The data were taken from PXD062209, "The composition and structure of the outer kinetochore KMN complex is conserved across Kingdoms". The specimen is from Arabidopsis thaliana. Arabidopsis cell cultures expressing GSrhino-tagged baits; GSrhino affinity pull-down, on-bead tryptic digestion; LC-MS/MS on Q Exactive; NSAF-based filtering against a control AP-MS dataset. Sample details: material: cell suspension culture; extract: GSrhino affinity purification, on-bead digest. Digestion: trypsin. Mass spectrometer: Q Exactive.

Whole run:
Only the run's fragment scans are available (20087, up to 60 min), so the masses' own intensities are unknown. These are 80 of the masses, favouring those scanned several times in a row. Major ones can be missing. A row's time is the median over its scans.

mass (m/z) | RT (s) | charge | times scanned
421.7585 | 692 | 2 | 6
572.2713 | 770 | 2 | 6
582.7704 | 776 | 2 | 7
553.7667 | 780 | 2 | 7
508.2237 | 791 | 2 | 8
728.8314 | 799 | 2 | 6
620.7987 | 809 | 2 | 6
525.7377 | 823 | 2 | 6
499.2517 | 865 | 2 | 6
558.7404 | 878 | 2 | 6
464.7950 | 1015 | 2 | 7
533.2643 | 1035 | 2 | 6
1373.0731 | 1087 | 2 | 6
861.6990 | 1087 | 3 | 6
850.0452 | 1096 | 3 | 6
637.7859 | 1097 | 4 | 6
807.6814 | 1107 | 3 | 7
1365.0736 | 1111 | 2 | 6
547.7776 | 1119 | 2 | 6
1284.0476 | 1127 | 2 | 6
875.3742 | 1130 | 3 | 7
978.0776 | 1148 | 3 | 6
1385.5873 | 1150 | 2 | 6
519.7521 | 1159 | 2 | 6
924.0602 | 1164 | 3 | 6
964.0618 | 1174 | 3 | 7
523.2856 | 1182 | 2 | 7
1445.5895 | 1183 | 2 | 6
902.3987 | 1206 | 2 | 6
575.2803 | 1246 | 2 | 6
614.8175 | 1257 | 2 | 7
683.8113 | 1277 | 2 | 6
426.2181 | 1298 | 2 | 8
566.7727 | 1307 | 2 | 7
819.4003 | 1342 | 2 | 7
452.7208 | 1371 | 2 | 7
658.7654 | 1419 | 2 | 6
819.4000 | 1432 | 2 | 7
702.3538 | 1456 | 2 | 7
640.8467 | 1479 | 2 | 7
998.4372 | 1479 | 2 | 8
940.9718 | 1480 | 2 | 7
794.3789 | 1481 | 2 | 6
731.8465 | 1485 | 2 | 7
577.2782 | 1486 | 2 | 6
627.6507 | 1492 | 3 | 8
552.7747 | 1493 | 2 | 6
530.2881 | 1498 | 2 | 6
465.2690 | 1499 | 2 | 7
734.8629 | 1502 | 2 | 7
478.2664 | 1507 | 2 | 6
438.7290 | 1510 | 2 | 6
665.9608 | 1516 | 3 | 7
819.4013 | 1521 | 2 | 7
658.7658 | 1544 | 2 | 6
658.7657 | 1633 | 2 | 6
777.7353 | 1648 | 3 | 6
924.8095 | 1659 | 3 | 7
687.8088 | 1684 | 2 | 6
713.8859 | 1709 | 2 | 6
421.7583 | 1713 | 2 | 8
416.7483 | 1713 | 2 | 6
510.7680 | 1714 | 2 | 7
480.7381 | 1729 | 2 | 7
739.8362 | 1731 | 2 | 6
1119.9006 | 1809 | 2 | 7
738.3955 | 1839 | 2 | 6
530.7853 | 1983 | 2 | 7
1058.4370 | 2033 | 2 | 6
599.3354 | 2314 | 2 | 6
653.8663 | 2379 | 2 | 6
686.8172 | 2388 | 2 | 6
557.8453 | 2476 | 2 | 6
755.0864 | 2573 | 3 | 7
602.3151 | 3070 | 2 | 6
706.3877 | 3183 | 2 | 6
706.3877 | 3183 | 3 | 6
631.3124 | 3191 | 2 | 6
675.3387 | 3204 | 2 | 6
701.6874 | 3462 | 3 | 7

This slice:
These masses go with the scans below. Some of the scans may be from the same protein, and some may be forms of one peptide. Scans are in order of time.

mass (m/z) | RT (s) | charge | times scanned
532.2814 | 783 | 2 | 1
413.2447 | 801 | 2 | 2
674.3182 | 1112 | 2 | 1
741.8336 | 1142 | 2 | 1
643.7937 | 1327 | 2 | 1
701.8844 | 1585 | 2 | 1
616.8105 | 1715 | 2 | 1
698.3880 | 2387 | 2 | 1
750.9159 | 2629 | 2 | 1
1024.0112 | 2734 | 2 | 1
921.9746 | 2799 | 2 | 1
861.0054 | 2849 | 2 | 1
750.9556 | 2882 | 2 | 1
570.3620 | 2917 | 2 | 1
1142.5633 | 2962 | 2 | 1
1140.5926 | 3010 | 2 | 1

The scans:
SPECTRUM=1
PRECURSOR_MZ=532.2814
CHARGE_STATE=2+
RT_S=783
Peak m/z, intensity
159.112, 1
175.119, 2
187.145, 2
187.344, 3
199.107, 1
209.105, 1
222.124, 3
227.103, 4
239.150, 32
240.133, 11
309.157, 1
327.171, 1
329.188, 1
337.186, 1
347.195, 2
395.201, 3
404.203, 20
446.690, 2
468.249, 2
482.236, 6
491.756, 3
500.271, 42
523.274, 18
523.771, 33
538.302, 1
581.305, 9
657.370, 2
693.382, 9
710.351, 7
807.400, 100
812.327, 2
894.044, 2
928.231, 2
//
Possible identities:
* QKPEVSGYR - 99%
From: hypothetical protein (AT9943_LOCUS14297, A0A7G2EW36)
Labelled peaks: [(175.119, "y1+"), (395.201, "y3+"), (482.236, "y4+"), (581.305, "y5+"), (710.351, "y6+"), (807.400, "y7+"), (404.203, "y7++"), (468.249, "y8++"), (239.150, "b2-H2O+"), (240.133, "b2-NH3+"), (337.186, "b3-NH3+"), (523.274, "precursor-H2O++"), (523.771, "precursor-NH3++"), (199.107, "int PE-CO"), (227.103, "int PE")]

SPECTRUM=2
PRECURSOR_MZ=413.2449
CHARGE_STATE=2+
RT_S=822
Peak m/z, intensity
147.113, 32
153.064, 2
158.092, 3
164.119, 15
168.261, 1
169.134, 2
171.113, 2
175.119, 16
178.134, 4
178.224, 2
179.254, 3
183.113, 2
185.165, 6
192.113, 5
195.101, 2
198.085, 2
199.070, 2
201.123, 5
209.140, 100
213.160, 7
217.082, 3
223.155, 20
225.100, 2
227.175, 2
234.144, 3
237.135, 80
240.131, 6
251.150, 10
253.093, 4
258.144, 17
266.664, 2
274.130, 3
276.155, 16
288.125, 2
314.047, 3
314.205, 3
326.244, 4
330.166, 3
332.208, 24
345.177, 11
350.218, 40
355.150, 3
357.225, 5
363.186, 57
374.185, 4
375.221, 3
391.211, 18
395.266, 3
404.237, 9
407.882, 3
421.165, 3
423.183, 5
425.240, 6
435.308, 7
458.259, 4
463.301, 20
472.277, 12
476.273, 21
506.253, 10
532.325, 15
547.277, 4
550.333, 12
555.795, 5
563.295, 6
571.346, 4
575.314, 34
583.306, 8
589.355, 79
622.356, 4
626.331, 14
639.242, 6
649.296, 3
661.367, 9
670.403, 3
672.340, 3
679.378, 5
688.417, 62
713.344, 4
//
Possible identities:
* HVIISEK - 99%
From: RNA helicase (AT9943_LOCUS18679, A0A7G2FC71)
Labelled peaks: [(147.113, "y1+"), (276.155, "y2+"), (363.186, "y3+"), (476.273, "y4+"), (589.355, "y5+"), (688.417, "y6+"), (237.135, "b2+"), (350.218, "b3+"), (463.301, "b4+"), (550.333, "b5+"), (679.378, "b6+"), (258.144, "y2-H2O+"), (345.177, "y3-H2O+"), (458.259, "y4-H2O+"), (571.346, "y5-H2O+"), (332.208, "b3-H2O+"), (532.325, "b5-H2O+"), (266.664, "b5-H2O++"), (661.367, "b6-H2O+"), (209.140, "a2+"), (435.308, "a4+"), (404.237, "precursor-H2O++"), (183.113, "int IS-H2O"), (185.165, "int VI-CO"), (199.070, "int SE-H2O"), (201.123, "int IS"), (213.160, "int VI"), (217.082, "int SE"), (227.175, "int II"), (314.205, "int IIS"), (326.244, "int VII"), (330.166, "int ISE")]

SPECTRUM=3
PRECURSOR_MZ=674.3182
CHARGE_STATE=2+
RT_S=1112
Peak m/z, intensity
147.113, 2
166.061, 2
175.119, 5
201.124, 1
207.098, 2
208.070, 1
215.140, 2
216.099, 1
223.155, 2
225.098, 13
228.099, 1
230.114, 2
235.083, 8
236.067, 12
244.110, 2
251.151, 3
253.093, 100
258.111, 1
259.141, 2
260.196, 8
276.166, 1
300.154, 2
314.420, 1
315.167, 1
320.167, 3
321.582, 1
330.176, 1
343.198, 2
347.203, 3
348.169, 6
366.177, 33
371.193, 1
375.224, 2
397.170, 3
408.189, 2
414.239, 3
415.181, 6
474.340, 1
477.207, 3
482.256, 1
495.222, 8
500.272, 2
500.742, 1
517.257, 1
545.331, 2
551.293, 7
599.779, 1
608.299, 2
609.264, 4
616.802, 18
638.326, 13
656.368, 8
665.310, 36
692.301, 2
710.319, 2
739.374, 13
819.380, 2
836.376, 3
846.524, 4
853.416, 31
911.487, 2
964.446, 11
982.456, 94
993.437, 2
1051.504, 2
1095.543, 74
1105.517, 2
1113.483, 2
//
Possible identities:
* DHIENTSGFATR - 99%
From: RNA helicase (AT9943_LOCUS18679, A0A7G2FC71)
Labelled peaks: [(175.119, "y1+"), (276.166, "y2+"), (347.203, "y3+"), (551.293, "y5+"), (638.326, "y6+"), (739.374, "y7+"), (853.416, "y8+"), (982.456, "y9+"), (1095.543, "y10+"), (616.802, "y11++"), (253.093, "b2+"), (366.177, "b3+"), (495.222, "b4+"), (609.264, "b5+"), (710.319, "b6+"), (259.141, "y2-NH3+"), (330.176, "y3-NH3+"), (964.446, "y9-H2O+"), (608.299, "y11-NH3++"), (235.083, "b2-H2O+"), (348.169, "b3-H2O+"), (477.207, "b4-H2O+"), (692.301, "b6-H2O+"), (225.098, "a2+"), (665.310, "precursor-H2O++"), (216.099, "int NT"), (223.155, "int HI-CO"), (251.151, "int HI")]

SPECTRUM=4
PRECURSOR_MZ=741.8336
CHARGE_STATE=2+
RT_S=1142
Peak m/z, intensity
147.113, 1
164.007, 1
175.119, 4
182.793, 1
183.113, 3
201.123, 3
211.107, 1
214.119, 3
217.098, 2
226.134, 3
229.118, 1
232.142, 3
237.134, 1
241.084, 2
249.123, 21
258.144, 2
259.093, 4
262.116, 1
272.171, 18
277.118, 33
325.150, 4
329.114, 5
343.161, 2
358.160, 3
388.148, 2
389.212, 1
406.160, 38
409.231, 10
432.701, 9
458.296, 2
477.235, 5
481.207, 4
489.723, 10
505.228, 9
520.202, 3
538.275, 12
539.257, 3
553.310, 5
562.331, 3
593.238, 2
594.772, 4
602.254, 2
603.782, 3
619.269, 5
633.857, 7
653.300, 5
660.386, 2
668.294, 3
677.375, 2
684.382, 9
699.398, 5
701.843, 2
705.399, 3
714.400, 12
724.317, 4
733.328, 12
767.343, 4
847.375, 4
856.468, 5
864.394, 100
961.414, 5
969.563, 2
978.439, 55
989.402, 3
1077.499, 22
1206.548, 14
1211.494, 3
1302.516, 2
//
Possible identities:
* FEEVNPNDEHPR - 99%
From: RNA helicase (AT9943_LOCUS18679, A0A7G2FC71)
Labelled peaks: [(175.119, "y1+"), (272.171, "y2+"), (409.231, "y3+"), (538.275, "y4+"), (653.300, "y5+"), (767.343, "y6+"), (864.394, "y7+"), (432.701, "y7++"), (978.439, "y8+"), (489.723, "y8++"), (1077.499, "y9+"), (539.257, "y9++"), (1206.548, "y10+"), (603.782, "y10++"), (668.294, "y11++"), (277.118, "b2+"), (406.160, "b3+"), (505.228, "b4+"), (619.269, "b5+"), (1211.494, "b10+"), (847.375, "y7-NH3+"), (961.414, "y8-NH3+"), (481.207, "y8-NH3++"), (594.772, "y10-H2O++"), (388.148, "b3-H2O+"), (249.123, "a2+"), (477.235, "a4+"), (201.123, "int EV-CO"), (211.107, "int EV-H2O"), (214.119, "int VN"), (229.118, "int EV"), (241.084, "int EE-H2O"), (259.093, "int EE"), (325.150, "int EVN-H2O"), (343.161, "int EVN"), (358.160, "int EEV")]

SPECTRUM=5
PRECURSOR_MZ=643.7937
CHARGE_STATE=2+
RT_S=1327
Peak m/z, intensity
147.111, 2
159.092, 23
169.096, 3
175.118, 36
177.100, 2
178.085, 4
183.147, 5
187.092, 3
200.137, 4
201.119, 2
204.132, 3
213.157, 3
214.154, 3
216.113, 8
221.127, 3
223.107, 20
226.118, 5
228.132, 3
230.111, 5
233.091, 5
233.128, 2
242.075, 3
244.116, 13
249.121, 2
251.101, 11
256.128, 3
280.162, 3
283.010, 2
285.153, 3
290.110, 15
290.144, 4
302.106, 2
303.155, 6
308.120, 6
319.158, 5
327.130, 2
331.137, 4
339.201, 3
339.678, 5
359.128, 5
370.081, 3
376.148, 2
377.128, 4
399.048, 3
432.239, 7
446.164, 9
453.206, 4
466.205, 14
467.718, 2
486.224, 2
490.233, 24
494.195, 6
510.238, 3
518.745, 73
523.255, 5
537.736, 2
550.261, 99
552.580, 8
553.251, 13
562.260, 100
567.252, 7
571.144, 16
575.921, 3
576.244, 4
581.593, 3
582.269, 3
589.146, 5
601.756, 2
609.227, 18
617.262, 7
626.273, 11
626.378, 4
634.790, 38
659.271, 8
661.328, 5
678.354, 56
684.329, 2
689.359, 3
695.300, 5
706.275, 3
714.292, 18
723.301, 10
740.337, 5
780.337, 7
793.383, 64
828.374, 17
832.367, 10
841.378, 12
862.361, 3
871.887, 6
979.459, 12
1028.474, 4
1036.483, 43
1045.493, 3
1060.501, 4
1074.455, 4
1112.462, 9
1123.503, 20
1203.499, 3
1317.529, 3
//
Possible identities:
* YSGWDKPYDR - 99%
From: hypothetical protein (AT9943_LOCUS14297, A0A7G2EW36)
Labelled peaks: [(175.118, "y1+"), (290.144, "y2+"), (453.206, "y3+"), (550.261, "y4+"), (678.354, "y5+"), (339.678, "y5++"), (793.383, "y6+"), (979.459, "y7+"), (490.233, "y7++"), (1036.483, "y8+"), (518.745, "y8++"), (1123.503, "y9+"), (562.260, "y9++"), (251.101, "b2+"), (308.120, "b3+"), (494.195, "b4+"), (609.227, "b5+"), (1112.462, "b9+"), (661.328, "y5-NH3+"), (510.238, "y8-NH3++"), (553.251, "y9-H2O++"), (233.091, "b2-H2O+"), (290.110, "b3-H2O+"), (223.107, "a2+"), (466.205, "a4+"), (634.790, "precursor-H2O++"), (331.137, "int SGW"), (376.148, "int PYD"), (446.164, "int SGWD"), (159.092, "W immonium")]

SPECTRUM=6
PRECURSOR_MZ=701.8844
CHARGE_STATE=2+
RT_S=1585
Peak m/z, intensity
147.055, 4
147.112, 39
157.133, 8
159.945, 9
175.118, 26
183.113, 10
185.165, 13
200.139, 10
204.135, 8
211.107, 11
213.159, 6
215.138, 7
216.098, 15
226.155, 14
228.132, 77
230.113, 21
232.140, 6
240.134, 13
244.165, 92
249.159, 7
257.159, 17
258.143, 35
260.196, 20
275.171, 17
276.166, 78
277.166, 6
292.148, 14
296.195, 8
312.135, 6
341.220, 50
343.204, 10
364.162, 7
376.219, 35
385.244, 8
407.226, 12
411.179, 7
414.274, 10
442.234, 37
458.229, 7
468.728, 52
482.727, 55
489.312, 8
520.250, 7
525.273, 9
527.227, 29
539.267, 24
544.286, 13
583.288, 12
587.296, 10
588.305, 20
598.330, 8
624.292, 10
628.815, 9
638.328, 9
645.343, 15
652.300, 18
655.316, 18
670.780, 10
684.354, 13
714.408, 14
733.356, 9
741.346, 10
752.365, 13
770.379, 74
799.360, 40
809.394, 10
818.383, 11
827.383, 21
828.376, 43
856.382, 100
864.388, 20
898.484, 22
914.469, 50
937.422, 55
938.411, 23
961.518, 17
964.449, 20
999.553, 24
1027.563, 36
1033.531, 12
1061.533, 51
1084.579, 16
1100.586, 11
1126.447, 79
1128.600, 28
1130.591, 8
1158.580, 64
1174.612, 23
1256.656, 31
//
Possible identities:
* GRIDGVTSQLTQK - 99%
From: Conserved oligomeric Golgi complex subunit 1 (COG1, Q9FFF3)
Labelled peaks: [(147.112, "y1+"), (275.171, "y2+"), (376.219, "y3+"), (598.330, "b6+"), (914.469, "b9+"), (1027.563, "b10+"), (1128.600, "b11+"), (1256.656, "b12+"), (257.159, "y2-H2O+"), (258.143, "y2-NH3+"), (999.553, "a10+")]

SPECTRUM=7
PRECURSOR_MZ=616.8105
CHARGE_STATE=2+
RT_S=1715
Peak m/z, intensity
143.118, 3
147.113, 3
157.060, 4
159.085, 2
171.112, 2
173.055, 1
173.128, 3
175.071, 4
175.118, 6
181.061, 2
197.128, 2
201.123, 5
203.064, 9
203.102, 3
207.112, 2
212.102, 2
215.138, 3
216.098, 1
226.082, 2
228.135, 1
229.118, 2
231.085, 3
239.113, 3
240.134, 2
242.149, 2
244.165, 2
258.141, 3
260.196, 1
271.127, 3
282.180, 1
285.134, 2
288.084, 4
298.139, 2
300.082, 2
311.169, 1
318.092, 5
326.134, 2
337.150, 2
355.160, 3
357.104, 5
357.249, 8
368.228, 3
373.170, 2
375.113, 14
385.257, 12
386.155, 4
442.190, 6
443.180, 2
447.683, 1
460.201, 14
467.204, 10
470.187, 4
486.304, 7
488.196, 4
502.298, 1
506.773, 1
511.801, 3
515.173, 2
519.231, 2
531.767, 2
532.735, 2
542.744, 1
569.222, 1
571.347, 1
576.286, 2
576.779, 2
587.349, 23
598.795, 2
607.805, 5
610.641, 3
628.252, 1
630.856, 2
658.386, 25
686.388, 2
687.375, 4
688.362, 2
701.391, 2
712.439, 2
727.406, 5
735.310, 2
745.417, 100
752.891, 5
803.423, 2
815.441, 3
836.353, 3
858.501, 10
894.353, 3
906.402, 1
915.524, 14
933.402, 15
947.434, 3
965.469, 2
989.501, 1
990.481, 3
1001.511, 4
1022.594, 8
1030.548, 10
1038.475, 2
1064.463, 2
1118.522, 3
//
Possible identities:
* SDDGLSATTPLR - 99%
From: Conserved oligomeric Golgi complex subunit 1 (COG1, Q9FFF3)
Labelled peaks: [(175.118, "y1+"), (385.257, "y3+"), (486.304, "y4+"), (587.349, "y5+"), (658.386, "y6+"), (745.417, "y7+"), (858.501, "y8+"), (915.524, "y9+"), (1030.548, "y10+"), (203.064, "b2+"), (318.092, "b3+"), (375.113, "b4+"), (488.196, "b5+"), (368.228, "y3-NH3+"), (727.406, "y7-H2O+"), (506.773, "y10-H2O++"), (300.082, "b3-H2O+"), (357.104, "b4-H2O+"), (470.187, "b5-H2O+"), (628.252, "b7-H2O+"), (175.071, "a2+"), (460.201, "a5+"), (607.805, "precursor-H2O++"), (143.118, "int GL-CO"), (171.112, "int GL"), (173.055, "int DG"), (173.128, "int LS-CO"), (201.123, "int LS"), (203.102, "int TT"), (240.134, "int GLS-H2O"), (258.141, "int GLS"), (288.084, "int DDG"), (373.170, "int DGLS")]

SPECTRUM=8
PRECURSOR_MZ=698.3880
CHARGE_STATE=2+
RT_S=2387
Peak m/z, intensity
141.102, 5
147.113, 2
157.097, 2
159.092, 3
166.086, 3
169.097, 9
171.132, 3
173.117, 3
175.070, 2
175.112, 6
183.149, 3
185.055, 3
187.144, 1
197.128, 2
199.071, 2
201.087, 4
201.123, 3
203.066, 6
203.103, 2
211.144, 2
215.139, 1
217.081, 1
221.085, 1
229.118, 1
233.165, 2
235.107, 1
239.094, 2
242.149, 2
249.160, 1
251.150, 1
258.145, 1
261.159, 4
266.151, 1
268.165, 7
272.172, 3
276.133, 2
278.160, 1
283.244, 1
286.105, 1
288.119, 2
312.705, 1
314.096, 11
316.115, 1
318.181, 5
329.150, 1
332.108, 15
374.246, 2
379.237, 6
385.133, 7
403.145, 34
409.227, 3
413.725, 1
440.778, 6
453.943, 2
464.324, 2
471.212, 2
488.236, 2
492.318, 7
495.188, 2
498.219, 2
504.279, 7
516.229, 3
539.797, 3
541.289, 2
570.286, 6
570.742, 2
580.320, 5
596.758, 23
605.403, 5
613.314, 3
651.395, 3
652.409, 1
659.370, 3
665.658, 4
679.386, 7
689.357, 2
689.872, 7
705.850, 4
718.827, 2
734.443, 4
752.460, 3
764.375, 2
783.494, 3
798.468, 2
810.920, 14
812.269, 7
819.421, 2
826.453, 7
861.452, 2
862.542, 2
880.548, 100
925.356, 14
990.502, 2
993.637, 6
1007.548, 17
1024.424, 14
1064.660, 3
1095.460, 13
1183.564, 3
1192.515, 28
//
Possible identities:
* DSEAIPPAIIIEK - 99%
From: Conserved oligomeric Golgi complex subunit 1 (COG1, Q9FFF3)
Labelled peaks: [(147.113, "y1+"), (783.494, "y7+"), (880.548, "y8+"), (440.778, "y8++"), (993.637, "y9+"), (1064.660, "y10+"), (203.066, "b2+"), (332.108, "b3+"), (403.145, "b4+"), (516.229, "b5+"), (1007.548, "b10+"), (258.145, "y2-H2O+"), (862.542, "y8-H2O+"), (185.055, "b2-H2O+"), (314.096, "b3-H2O+"), (385.133, "b4-H2O+"), (498.219, "b5-H2O+"), (175.070, "a2+"), (488.236, "a5+"), (689.872, "precursor-NH3++"), (141.102, "int PA-CO"), (169.097, "int PA"), (183.149, "int IP-CO"), (199.071, "int SE-H2O"), (201.087, "int EA"), (211.144, "int IP"), (217.081, "int SE"), (266.151, "int PPA"), (288.119, "int SEA"), (492.318, "int PPAII"), (605.403, "int PPAIII")]

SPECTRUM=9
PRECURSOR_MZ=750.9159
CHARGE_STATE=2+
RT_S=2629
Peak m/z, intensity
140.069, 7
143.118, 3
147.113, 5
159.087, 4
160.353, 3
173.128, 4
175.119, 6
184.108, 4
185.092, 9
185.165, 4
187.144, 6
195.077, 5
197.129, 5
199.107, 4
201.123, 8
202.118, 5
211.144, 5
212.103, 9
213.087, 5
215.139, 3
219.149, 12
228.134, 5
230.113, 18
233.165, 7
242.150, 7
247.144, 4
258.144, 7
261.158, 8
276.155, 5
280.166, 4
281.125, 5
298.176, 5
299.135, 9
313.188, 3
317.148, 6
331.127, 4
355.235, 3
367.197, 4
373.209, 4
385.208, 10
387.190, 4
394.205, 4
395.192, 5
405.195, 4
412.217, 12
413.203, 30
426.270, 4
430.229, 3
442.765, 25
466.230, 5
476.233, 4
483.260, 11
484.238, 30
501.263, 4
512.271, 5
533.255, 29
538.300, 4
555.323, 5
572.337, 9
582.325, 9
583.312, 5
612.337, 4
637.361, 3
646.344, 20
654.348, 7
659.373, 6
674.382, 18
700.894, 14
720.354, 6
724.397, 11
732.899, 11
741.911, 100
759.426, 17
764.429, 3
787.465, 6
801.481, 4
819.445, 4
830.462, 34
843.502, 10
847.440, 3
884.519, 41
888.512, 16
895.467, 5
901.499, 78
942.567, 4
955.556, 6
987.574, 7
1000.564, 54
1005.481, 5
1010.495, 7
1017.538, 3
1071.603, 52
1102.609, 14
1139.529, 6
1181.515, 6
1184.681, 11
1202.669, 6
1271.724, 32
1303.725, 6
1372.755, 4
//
Possible identities:
* QTSLAVAALLGAEEK - 99%
From: Conserved oligomeric Golgi complex subunit 1 (COG1, Q9FFF3)
Labelled peaks: [(147.113, "y1+"), (276.155, "y2+"), (405.195, "y3+"), (476.233, "y4+"), (533.255, "y5+"), (646.344, "y6+"), (759.426, "y7+"), (830.462, "y8+"), (901.499, "y9+"), (1000.564, "y10+"), (1071.603, "y11+"), (1184.681, "y12+"), (1271.724, "y13+"), (1372.755, "y14+"), (230.113, "b2+"), (317.148, "b3+"), (430.229, "b4+"), (501.263, "b5+"), (258.144, "y2-H2O+"), (387.190, "y3-H2O+"), (212.103, "b2-H2O+"), (213.087, "b2-NH3+"), (299.135, "b3-H2O+"), (412.217, "b4-H2O+"), (413.203, "b4-NH3+"), (483.260, "b5-H2O+"), (484.238, "b5-NH3+"), (582.325, "b6-H2O+"), (583.312, "b6-NH3+"), (654.348, "b7-NH3+"), (724.397, "b8-H2O+"), (202.118, "a2+"), (741.911, "precursor-H2O++"), (173.128, "int SL-CO"), (201.123, "int SL"), (242.150, "int AVA"), (313.188, "int AVAA"), (355.235, "int LAVA"), (373.209, "int TSLA")]
Another precursor seems to contribute: VPTVDVSVVDLTVR, charge 2, m/z 749.93; its peaks: y1+ 175.119, b2+ 197.129, b3+ 298.176, b5+ 512.271, y7+ 801.481, y8+ 888.512, y10+ 1102.609

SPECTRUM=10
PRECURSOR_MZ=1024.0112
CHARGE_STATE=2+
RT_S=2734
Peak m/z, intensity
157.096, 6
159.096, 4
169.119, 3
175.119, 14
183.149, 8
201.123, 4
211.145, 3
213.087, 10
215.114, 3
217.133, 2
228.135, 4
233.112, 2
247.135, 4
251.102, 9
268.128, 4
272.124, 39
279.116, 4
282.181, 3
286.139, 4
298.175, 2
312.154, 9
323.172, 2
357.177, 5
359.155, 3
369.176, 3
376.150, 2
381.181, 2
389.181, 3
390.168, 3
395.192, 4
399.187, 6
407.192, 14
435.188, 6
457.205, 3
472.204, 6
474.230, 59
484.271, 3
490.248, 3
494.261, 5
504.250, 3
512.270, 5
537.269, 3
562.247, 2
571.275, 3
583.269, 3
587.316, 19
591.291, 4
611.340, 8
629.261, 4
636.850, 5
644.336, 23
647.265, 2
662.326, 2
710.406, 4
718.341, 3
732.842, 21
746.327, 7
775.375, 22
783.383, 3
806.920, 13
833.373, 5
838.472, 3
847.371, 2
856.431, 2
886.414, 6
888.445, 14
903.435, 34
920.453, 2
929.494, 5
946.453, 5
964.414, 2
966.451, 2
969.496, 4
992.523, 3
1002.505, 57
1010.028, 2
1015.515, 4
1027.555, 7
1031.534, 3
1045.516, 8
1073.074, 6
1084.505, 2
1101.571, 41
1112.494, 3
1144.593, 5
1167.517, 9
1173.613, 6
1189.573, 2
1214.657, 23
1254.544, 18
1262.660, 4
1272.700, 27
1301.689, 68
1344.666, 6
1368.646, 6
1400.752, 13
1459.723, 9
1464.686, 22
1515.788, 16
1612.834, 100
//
Possible identities:
* GVDYPDVSLVVQMGLPSDR - 99%
From: RNA helicase (AT9943_LOCUS18679, A0A7G2FC71) (or a close relative)
Labelled peaks: [(175.119, "y1+"), (474.230, "y4+"), (587.316, "y5+"), (644.336, "y6+"), (775.375, "y7+"), (903.435, "y8+"), (1002.505, "y9+"), (1101.571, "y10+"), (1214.657, "y11+"), (1301.689, "y12+"), (1400.752, "y13+"), (1515.788, "y14+"), (1612.834, "y15+"), (806.920, "y15++"), (888.445, "y16++"), (157.096, "b2+"), (272.124, "b3+"), (435.188, "b4+"), (647.265, "b6+"), (746.327, "b7+"), (833.373, "b8+"), (946.453, "b9+"), (1045.516, "b10+"), (1144.593, "b11+"), (457.205, "y4-NH3+"), (886.414, "y8-NH3+"), (629.261, "b6-H2O+"), (407.192, "a4+"), (718.341, "a7+"), (183.149, "int LP-CO"), (201.123, "int SL"), (211.145, "int LP"), (213.087, "int PD"), (228.135, "int VQ"), (298.175, "int LPS"), (312.154, "int PDV"), (376.150, "int DYP"), (399.187, "int PDVS"), (512.270, "int PDVSL"), (611.340, "int PDVSLV")]

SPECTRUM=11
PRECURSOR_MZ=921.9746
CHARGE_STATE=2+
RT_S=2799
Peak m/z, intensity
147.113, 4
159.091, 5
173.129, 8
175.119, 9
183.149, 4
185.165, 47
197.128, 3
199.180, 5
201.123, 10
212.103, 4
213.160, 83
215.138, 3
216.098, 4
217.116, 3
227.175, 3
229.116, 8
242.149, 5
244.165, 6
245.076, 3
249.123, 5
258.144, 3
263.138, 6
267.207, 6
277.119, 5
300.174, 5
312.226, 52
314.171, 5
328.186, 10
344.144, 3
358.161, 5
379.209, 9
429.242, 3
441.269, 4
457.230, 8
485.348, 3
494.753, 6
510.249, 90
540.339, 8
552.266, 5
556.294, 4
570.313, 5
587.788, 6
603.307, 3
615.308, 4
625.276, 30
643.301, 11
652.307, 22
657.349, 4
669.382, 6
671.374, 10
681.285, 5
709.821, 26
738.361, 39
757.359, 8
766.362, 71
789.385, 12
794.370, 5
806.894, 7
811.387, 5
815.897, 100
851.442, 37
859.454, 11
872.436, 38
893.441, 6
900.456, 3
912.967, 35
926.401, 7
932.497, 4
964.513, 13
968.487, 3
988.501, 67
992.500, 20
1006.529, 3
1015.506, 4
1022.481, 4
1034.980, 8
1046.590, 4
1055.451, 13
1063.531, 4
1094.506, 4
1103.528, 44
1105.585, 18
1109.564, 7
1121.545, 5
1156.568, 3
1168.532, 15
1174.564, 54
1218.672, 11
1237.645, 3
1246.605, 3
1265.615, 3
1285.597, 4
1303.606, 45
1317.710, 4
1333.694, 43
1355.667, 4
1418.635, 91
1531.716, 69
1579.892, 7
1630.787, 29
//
Possible identities:
* VLVLDEADHLLDMGFR - 99%
From: RNA helicase (AT9943_LOCUS18679, A0A7G2FC71) (or a close relative)
Labelled peaks: [(175.119, "y1+"), (379.209, "y3+"), (510.249, "y4+"), (625.276, "y5+"), (738.361, "y6+"), (851.442, "y7+"), (988.501, "y8+"), (494.753, "y8++"), (1103.528, "y9+"), (552.266, "y9++"), (1174.564, "y10+"), (587.788, "y10++"), (1303.606, "y11+"), (652.307, "y11++"), (1418.635, "y12+"), (709.821, "y12++"), (1531.716, "y13+"), (766.362, "y13++"), (1630.787, "y14+"), (815.897, "y14++"), (872.436, "y15++"), (213.160, "b2+"), (312.226, "b3+"), (540.339, "b5+"), (669.382, "b6+"), (992.500, "b9+"), (1105.585, "b10+"), (1218.672, "b11+"), (1333.694, "b12+"), (1285.597, "y11-H2O+"), (643.301, "y11-H2O++"), (757.359, "y13-H2O++"), (806.894, "y14-H2O++"), (185.165, "a2+"), (964.513, "a9+"), (912.967, "precursor-H2O++"), (199.180, "int LL-CO"), (201.123, "int LD-CO"), (227.175, "int LL"), (229.116, "int LD"), (245.076, "int DE"), (328.186, "int VLD"), (358.161, "int LDE"), (441.269, "int LVLD"), (457.230, "int VLDE")]

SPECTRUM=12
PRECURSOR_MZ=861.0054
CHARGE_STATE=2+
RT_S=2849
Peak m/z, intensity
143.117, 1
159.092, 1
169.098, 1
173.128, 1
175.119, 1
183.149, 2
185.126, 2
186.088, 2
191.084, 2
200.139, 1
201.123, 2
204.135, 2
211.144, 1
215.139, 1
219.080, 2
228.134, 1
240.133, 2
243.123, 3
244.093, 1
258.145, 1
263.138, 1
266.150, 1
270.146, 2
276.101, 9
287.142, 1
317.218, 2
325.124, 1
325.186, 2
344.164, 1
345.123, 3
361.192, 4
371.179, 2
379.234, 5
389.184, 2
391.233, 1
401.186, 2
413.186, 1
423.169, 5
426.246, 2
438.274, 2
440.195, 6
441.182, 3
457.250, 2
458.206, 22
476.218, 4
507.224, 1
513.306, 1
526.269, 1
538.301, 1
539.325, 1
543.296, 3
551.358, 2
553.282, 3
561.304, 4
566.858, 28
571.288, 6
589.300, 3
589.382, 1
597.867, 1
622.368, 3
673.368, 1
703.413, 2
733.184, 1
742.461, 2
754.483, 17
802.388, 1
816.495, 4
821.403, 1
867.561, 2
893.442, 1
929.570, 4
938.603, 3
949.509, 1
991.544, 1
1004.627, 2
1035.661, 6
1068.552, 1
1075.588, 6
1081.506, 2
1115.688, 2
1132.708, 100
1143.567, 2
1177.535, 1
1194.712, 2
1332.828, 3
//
Possible identities:
* SMGLSIPPAIPINILGK - 99%
From: RNA helicase (AT9943_LOCUS18679, A0A7G2FC71)
Labelled peaks: [(204.135, "y2+"), (317.218, "y3+"), (754.483, "y7+"), (867.561, "y8+"), (938.603, "y9+"), (1035.661, "y10+"), (1132.708, "y11+"), (566.858, "y11++"), (1332.828, "y13+"), (219.080, "b2+"), (276.101, "b3+"), (389.184, "b4+"), (476.218, "b5+"), (589.300, "b6+"), (1115.688, "y11-NH3+"), (371.179, "b4-H2O+"), (458.206, "b5-H2O+"), (571.288, "b6-H2O+"), (949.509, "b10-H2O+"), (191.084, "a2+"), (361.192, "a4+"), (561.304, "a6+"), (169.098, "int PA"), (173.128, "int LS-CO"), (183.149, "int IP-CO"), (200.139, "int IN-CO"), (201.123, "int LS"), (211.144, "int IP"), (228.134, "int IN"), (240.133, "int GLS-H2O"), (258.145, "int GLS"), (266.150, "int PPA"), (325.186, "int PIN"), (379.234, "int IPPA"), (438.274, "int IPIN"), (551.358, "int PINIL")]

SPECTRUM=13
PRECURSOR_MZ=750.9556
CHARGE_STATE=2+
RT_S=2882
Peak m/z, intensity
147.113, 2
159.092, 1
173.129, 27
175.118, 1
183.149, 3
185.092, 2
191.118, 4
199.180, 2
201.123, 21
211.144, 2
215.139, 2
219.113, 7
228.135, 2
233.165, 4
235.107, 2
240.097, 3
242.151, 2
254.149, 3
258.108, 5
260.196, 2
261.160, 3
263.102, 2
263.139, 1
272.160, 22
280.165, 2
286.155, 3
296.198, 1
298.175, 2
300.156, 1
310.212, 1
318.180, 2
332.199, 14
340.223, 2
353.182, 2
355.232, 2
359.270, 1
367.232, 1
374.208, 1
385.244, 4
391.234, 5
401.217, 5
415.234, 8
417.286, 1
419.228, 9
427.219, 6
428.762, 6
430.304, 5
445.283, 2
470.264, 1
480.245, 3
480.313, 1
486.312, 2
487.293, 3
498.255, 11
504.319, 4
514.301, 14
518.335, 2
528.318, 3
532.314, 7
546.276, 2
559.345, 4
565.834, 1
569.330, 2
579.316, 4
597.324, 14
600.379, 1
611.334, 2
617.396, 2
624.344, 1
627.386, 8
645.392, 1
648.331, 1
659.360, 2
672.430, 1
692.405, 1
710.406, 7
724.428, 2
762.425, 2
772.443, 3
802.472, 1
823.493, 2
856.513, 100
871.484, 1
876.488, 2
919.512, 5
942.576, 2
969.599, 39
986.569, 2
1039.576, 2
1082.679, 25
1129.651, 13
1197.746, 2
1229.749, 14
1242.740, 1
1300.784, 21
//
Possible identities:
* TVAFLLPSIEAVIK - 99%
From: RNA helicase (AT9943_LOCUS18679, A0A7G2FC71)
Labelled peaks: [(147.113, "y1+"), (260.196, "y2+"), (359.270, "y3+"), (430.304, "y4+"), (559.345, "y5+"), (672.430, "y6+"), (856.513, "y8+"), (428.762, "y8++"), (969.599, "y9+"), (1082.679, "y10+"), (1229.749, "y11+"), (1300.784, "y12+"), (201.123, "b2+"), (272.160, "b3+"), (419.228, "b4+"), (532.314, "b5+"), (645.392, "b6+"), (942.576, "b9+"), (254.149, "b3-H2O+"), (401.217, "b4-H2O+"), (514.301, "b5-H2O+"), (627.386, "b6-H2O+"), (724.428, "b7-H2O+"), (173.129, "a2+"), (391.234, "a4+"), (504.319, "a5+"), (183.149, "int LP-CO"), (185.092, "int PS"), (191.118, "int AF-CO"), (211.144, "int LP"), (219.113, "int AF"), (233.165, "int FL-CO"), (261.160, "int FL"), (280.165, "int LPS-H2O"), (298.175, "int LPS"), (300.156, "int EAV"), (318.180, "int VAF"), (332.199, "int AFL"), (427.219, "int PSIE"), (445.283, "int AFLL"), (498.255, "int PSIEA"), (597.324, "int PSIEAV")]

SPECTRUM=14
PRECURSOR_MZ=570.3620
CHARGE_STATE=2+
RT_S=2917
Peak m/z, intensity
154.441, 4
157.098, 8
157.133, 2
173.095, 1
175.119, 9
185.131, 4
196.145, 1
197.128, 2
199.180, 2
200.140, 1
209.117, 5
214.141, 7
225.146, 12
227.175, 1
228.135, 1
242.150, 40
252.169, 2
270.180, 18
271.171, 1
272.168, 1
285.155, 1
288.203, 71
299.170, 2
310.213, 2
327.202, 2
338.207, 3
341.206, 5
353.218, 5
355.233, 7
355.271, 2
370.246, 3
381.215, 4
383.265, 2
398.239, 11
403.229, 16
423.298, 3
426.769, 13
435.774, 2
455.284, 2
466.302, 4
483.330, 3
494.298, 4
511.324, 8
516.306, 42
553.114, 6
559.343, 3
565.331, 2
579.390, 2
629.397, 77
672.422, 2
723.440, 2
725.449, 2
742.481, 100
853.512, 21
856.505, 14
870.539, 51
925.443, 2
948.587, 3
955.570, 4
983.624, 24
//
Possible identities:
* GVLQILLDLR - 99%
From: Conserved oligomeric Golgi complex subunit 1 (COG1, Q9FFF3)
Labelled peaks: [(175.119, "y1+"), (288.203, "y2+"), (403.229, "y3+"), (629.397, "y5+"), (742.481, "y6+"), (870.539, "y7+"), (435.774, "y7++"), (983.624, "y8+"), (157.098, "b2+"), (270.180, "b3+"), (398.239, "b4+"), (511.324, "b5+"), (725.449, "y6-NH3+"), (853.512, "y7-NH3+"), (426.769, "y7-H2O++"), (252.169, "b3-H2O+"), (381.215, "b4-NH3+"), (494.298, "b5-NH3+"), (370.246, "a4+"), (483.330, "a5+"), (199.180, "int IL-CO"), (227.175, "int IL"), (242.150, "int LQ"), (355.233, "int LQI"), (455.284, "int ILLD")]

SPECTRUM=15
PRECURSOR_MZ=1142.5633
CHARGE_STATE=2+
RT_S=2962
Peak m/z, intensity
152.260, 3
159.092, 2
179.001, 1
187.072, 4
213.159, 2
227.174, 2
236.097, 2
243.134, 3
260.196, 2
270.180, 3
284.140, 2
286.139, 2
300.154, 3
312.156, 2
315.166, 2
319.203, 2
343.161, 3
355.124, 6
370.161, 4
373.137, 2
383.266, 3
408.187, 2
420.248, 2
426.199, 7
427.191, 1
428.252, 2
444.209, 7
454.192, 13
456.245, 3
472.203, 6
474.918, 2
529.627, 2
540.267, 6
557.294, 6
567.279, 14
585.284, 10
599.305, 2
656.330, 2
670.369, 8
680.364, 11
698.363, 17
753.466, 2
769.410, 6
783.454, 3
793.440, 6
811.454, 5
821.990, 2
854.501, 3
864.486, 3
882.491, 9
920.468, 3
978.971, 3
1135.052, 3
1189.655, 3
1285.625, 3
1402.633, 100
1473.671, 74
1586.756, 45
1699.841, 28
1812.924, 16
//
Possible identities:
* EGEGVLLLAPWEEYFMSSVK - 90%
From: RNA helicase (AT9943_LOCUS18679, A0A7G2FC71)
Labelled peaks: [(420.248, "y4+"), (1402.633, "y11+"), (1473.671, "y12+"), (1699.841, "y14+"), (1812.924, "y15+"), (187.072, "b2+"), (373.137, "b4+"), (472.203, "b5+"), (585.284, "b6+"), (811.454, "b8+"), (882.491, "b9+"), (1586.756, "b14+"), (355.124, "b4-H2O+"), (454.192, "b5-H2O+"), (567.279, "b6-H2O+"), (680.364, "b7-H2O+"), (793.440, "b8-H2O+"), (864.486, "b9-H2O+"), (444.209, "a5+"), (557.294, "a6+"), (854.501, "a9+"), (213.159, "int VL"), (227.174, "int LL"), (270.180, "int GVL"), (284.140, "int PW"), (286.139, "int EGV"), (343.161, "int GEGV"), (383.266, "int GVLL"), (159.092, "W immonium")]

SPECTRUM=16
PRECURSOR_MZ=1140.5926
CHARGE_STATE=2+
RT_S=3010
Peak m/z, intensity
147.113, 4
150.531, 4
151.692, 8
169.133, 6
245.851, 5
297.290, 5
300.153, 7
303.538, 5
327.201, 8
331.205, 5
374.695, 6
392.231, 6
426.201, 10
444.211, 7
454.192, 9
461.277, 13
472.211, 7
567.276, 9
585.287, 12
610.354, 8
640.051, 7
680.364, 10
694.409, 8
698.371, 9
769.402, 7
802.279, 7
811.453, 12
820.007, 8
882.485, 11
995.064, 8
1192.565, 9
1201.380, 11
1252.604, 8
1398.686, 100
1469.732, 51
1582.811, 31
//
Possible identities:
* EGEGVLLLAPWEEYFLSSIK - 90%
From: RNA helicase (AT9943_LOCUS18679, A0A7G2FC71)
Labelled peaks: [(147.113, "y1+"), (694.409, "y6+"), (1398.686, "y11+"), (1469.732, "y12+"), (1582.811, "y13+"), (472.211, "b5+"), (585.287, "b6+"), (698.371, "b7+"), (811.453, "b8+"), (882.485, "b9+"), (454.192, "b5-H2O+"), (567.276, "b6-H2O+"), (680.364, "b7-H2O+"), (444.211, "a5+")]

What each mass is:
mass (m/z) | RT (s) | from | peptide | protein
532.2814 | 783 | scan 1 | QKPEVSGYR | hypothetical protein (A0A7G2EW36)
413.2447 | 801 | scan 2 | HVIISEK | RNA helicase (A0A7G2FC71)
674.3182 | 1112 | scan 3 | DHIENTSGFATR | RNA helicase (A0A7G2FC71)
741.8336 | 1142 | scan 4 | FEEVNPNDEHPR | RNA helicase (A0A7G2FC71)
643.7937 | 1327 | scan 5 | YSGWDKPYDR | hypothetical protein (A0A7G2EW36)
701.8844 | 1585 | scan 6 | GRIDGVTSQLTQK | COG1
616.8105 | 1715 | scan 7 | SDDGLSATTPLR | COG1
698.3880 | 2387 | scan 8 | DSEAIPPAIIIEK | COG1
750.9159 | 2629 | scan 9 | QTSLAVAALLGAEEK | COG1
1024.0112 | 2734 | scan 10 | GVDYPDVSLVVQMGLPSDR | RNA helicase (A0A7G2FC71) (or a close relative)
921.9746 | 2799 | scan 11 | VLVLDEADHLLDMGFR | RNA helicase (A0A7G2FC71) (or a close relative)
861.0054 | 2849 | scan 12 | SMGLSIPPAIPINILGK | RNA helicase (A0A7G2FC71)
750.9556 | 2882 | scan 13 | TVAFLLPSIEAVIK | RNA helicase (A0A7G2FC71)
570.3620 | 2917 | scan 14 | GVLQILLDLR | COG1
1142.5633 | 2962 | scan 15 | EGEGVLLLAPWEEYFMSSVK | RNA helicase (A0A7G2FC71)
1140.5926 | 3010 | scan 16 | EGEGVLLLAPWEEYFLSSIK | RNA helicase (A0A7G2FC71)

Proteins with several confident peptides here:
- Scans 1 and 5: 2 peptides of hypothetical protein (AT9943_LOCUS14297, A0A7G2EW36). These scans cover residues 282-300 of its 479 residues.
- Scans 2, 3, 4, 10, 11, 12, 13, 15 and 16: 9 peptides of RNA helicase (AT9943_LOCUS18679, A0A7G2FC71). These scans cover residues 733-739, 801-812, 1220-1231, 1237-1252, 1400-1418, 1434-1453, 1698-1711, 2011-2030 and 2096-2112 of its 2139 residues. 2 of the peptides could also come from a close relative.
- Scans 6, 7, 8, 9 and 14: 5 peptides of Conserved oligomeric Golgi complex subunit 1 (COG1, Q9FFF3). These scans cover residues 595-607, 678-692, 733-744, 831-840 and 882-894 of its 1068 residues.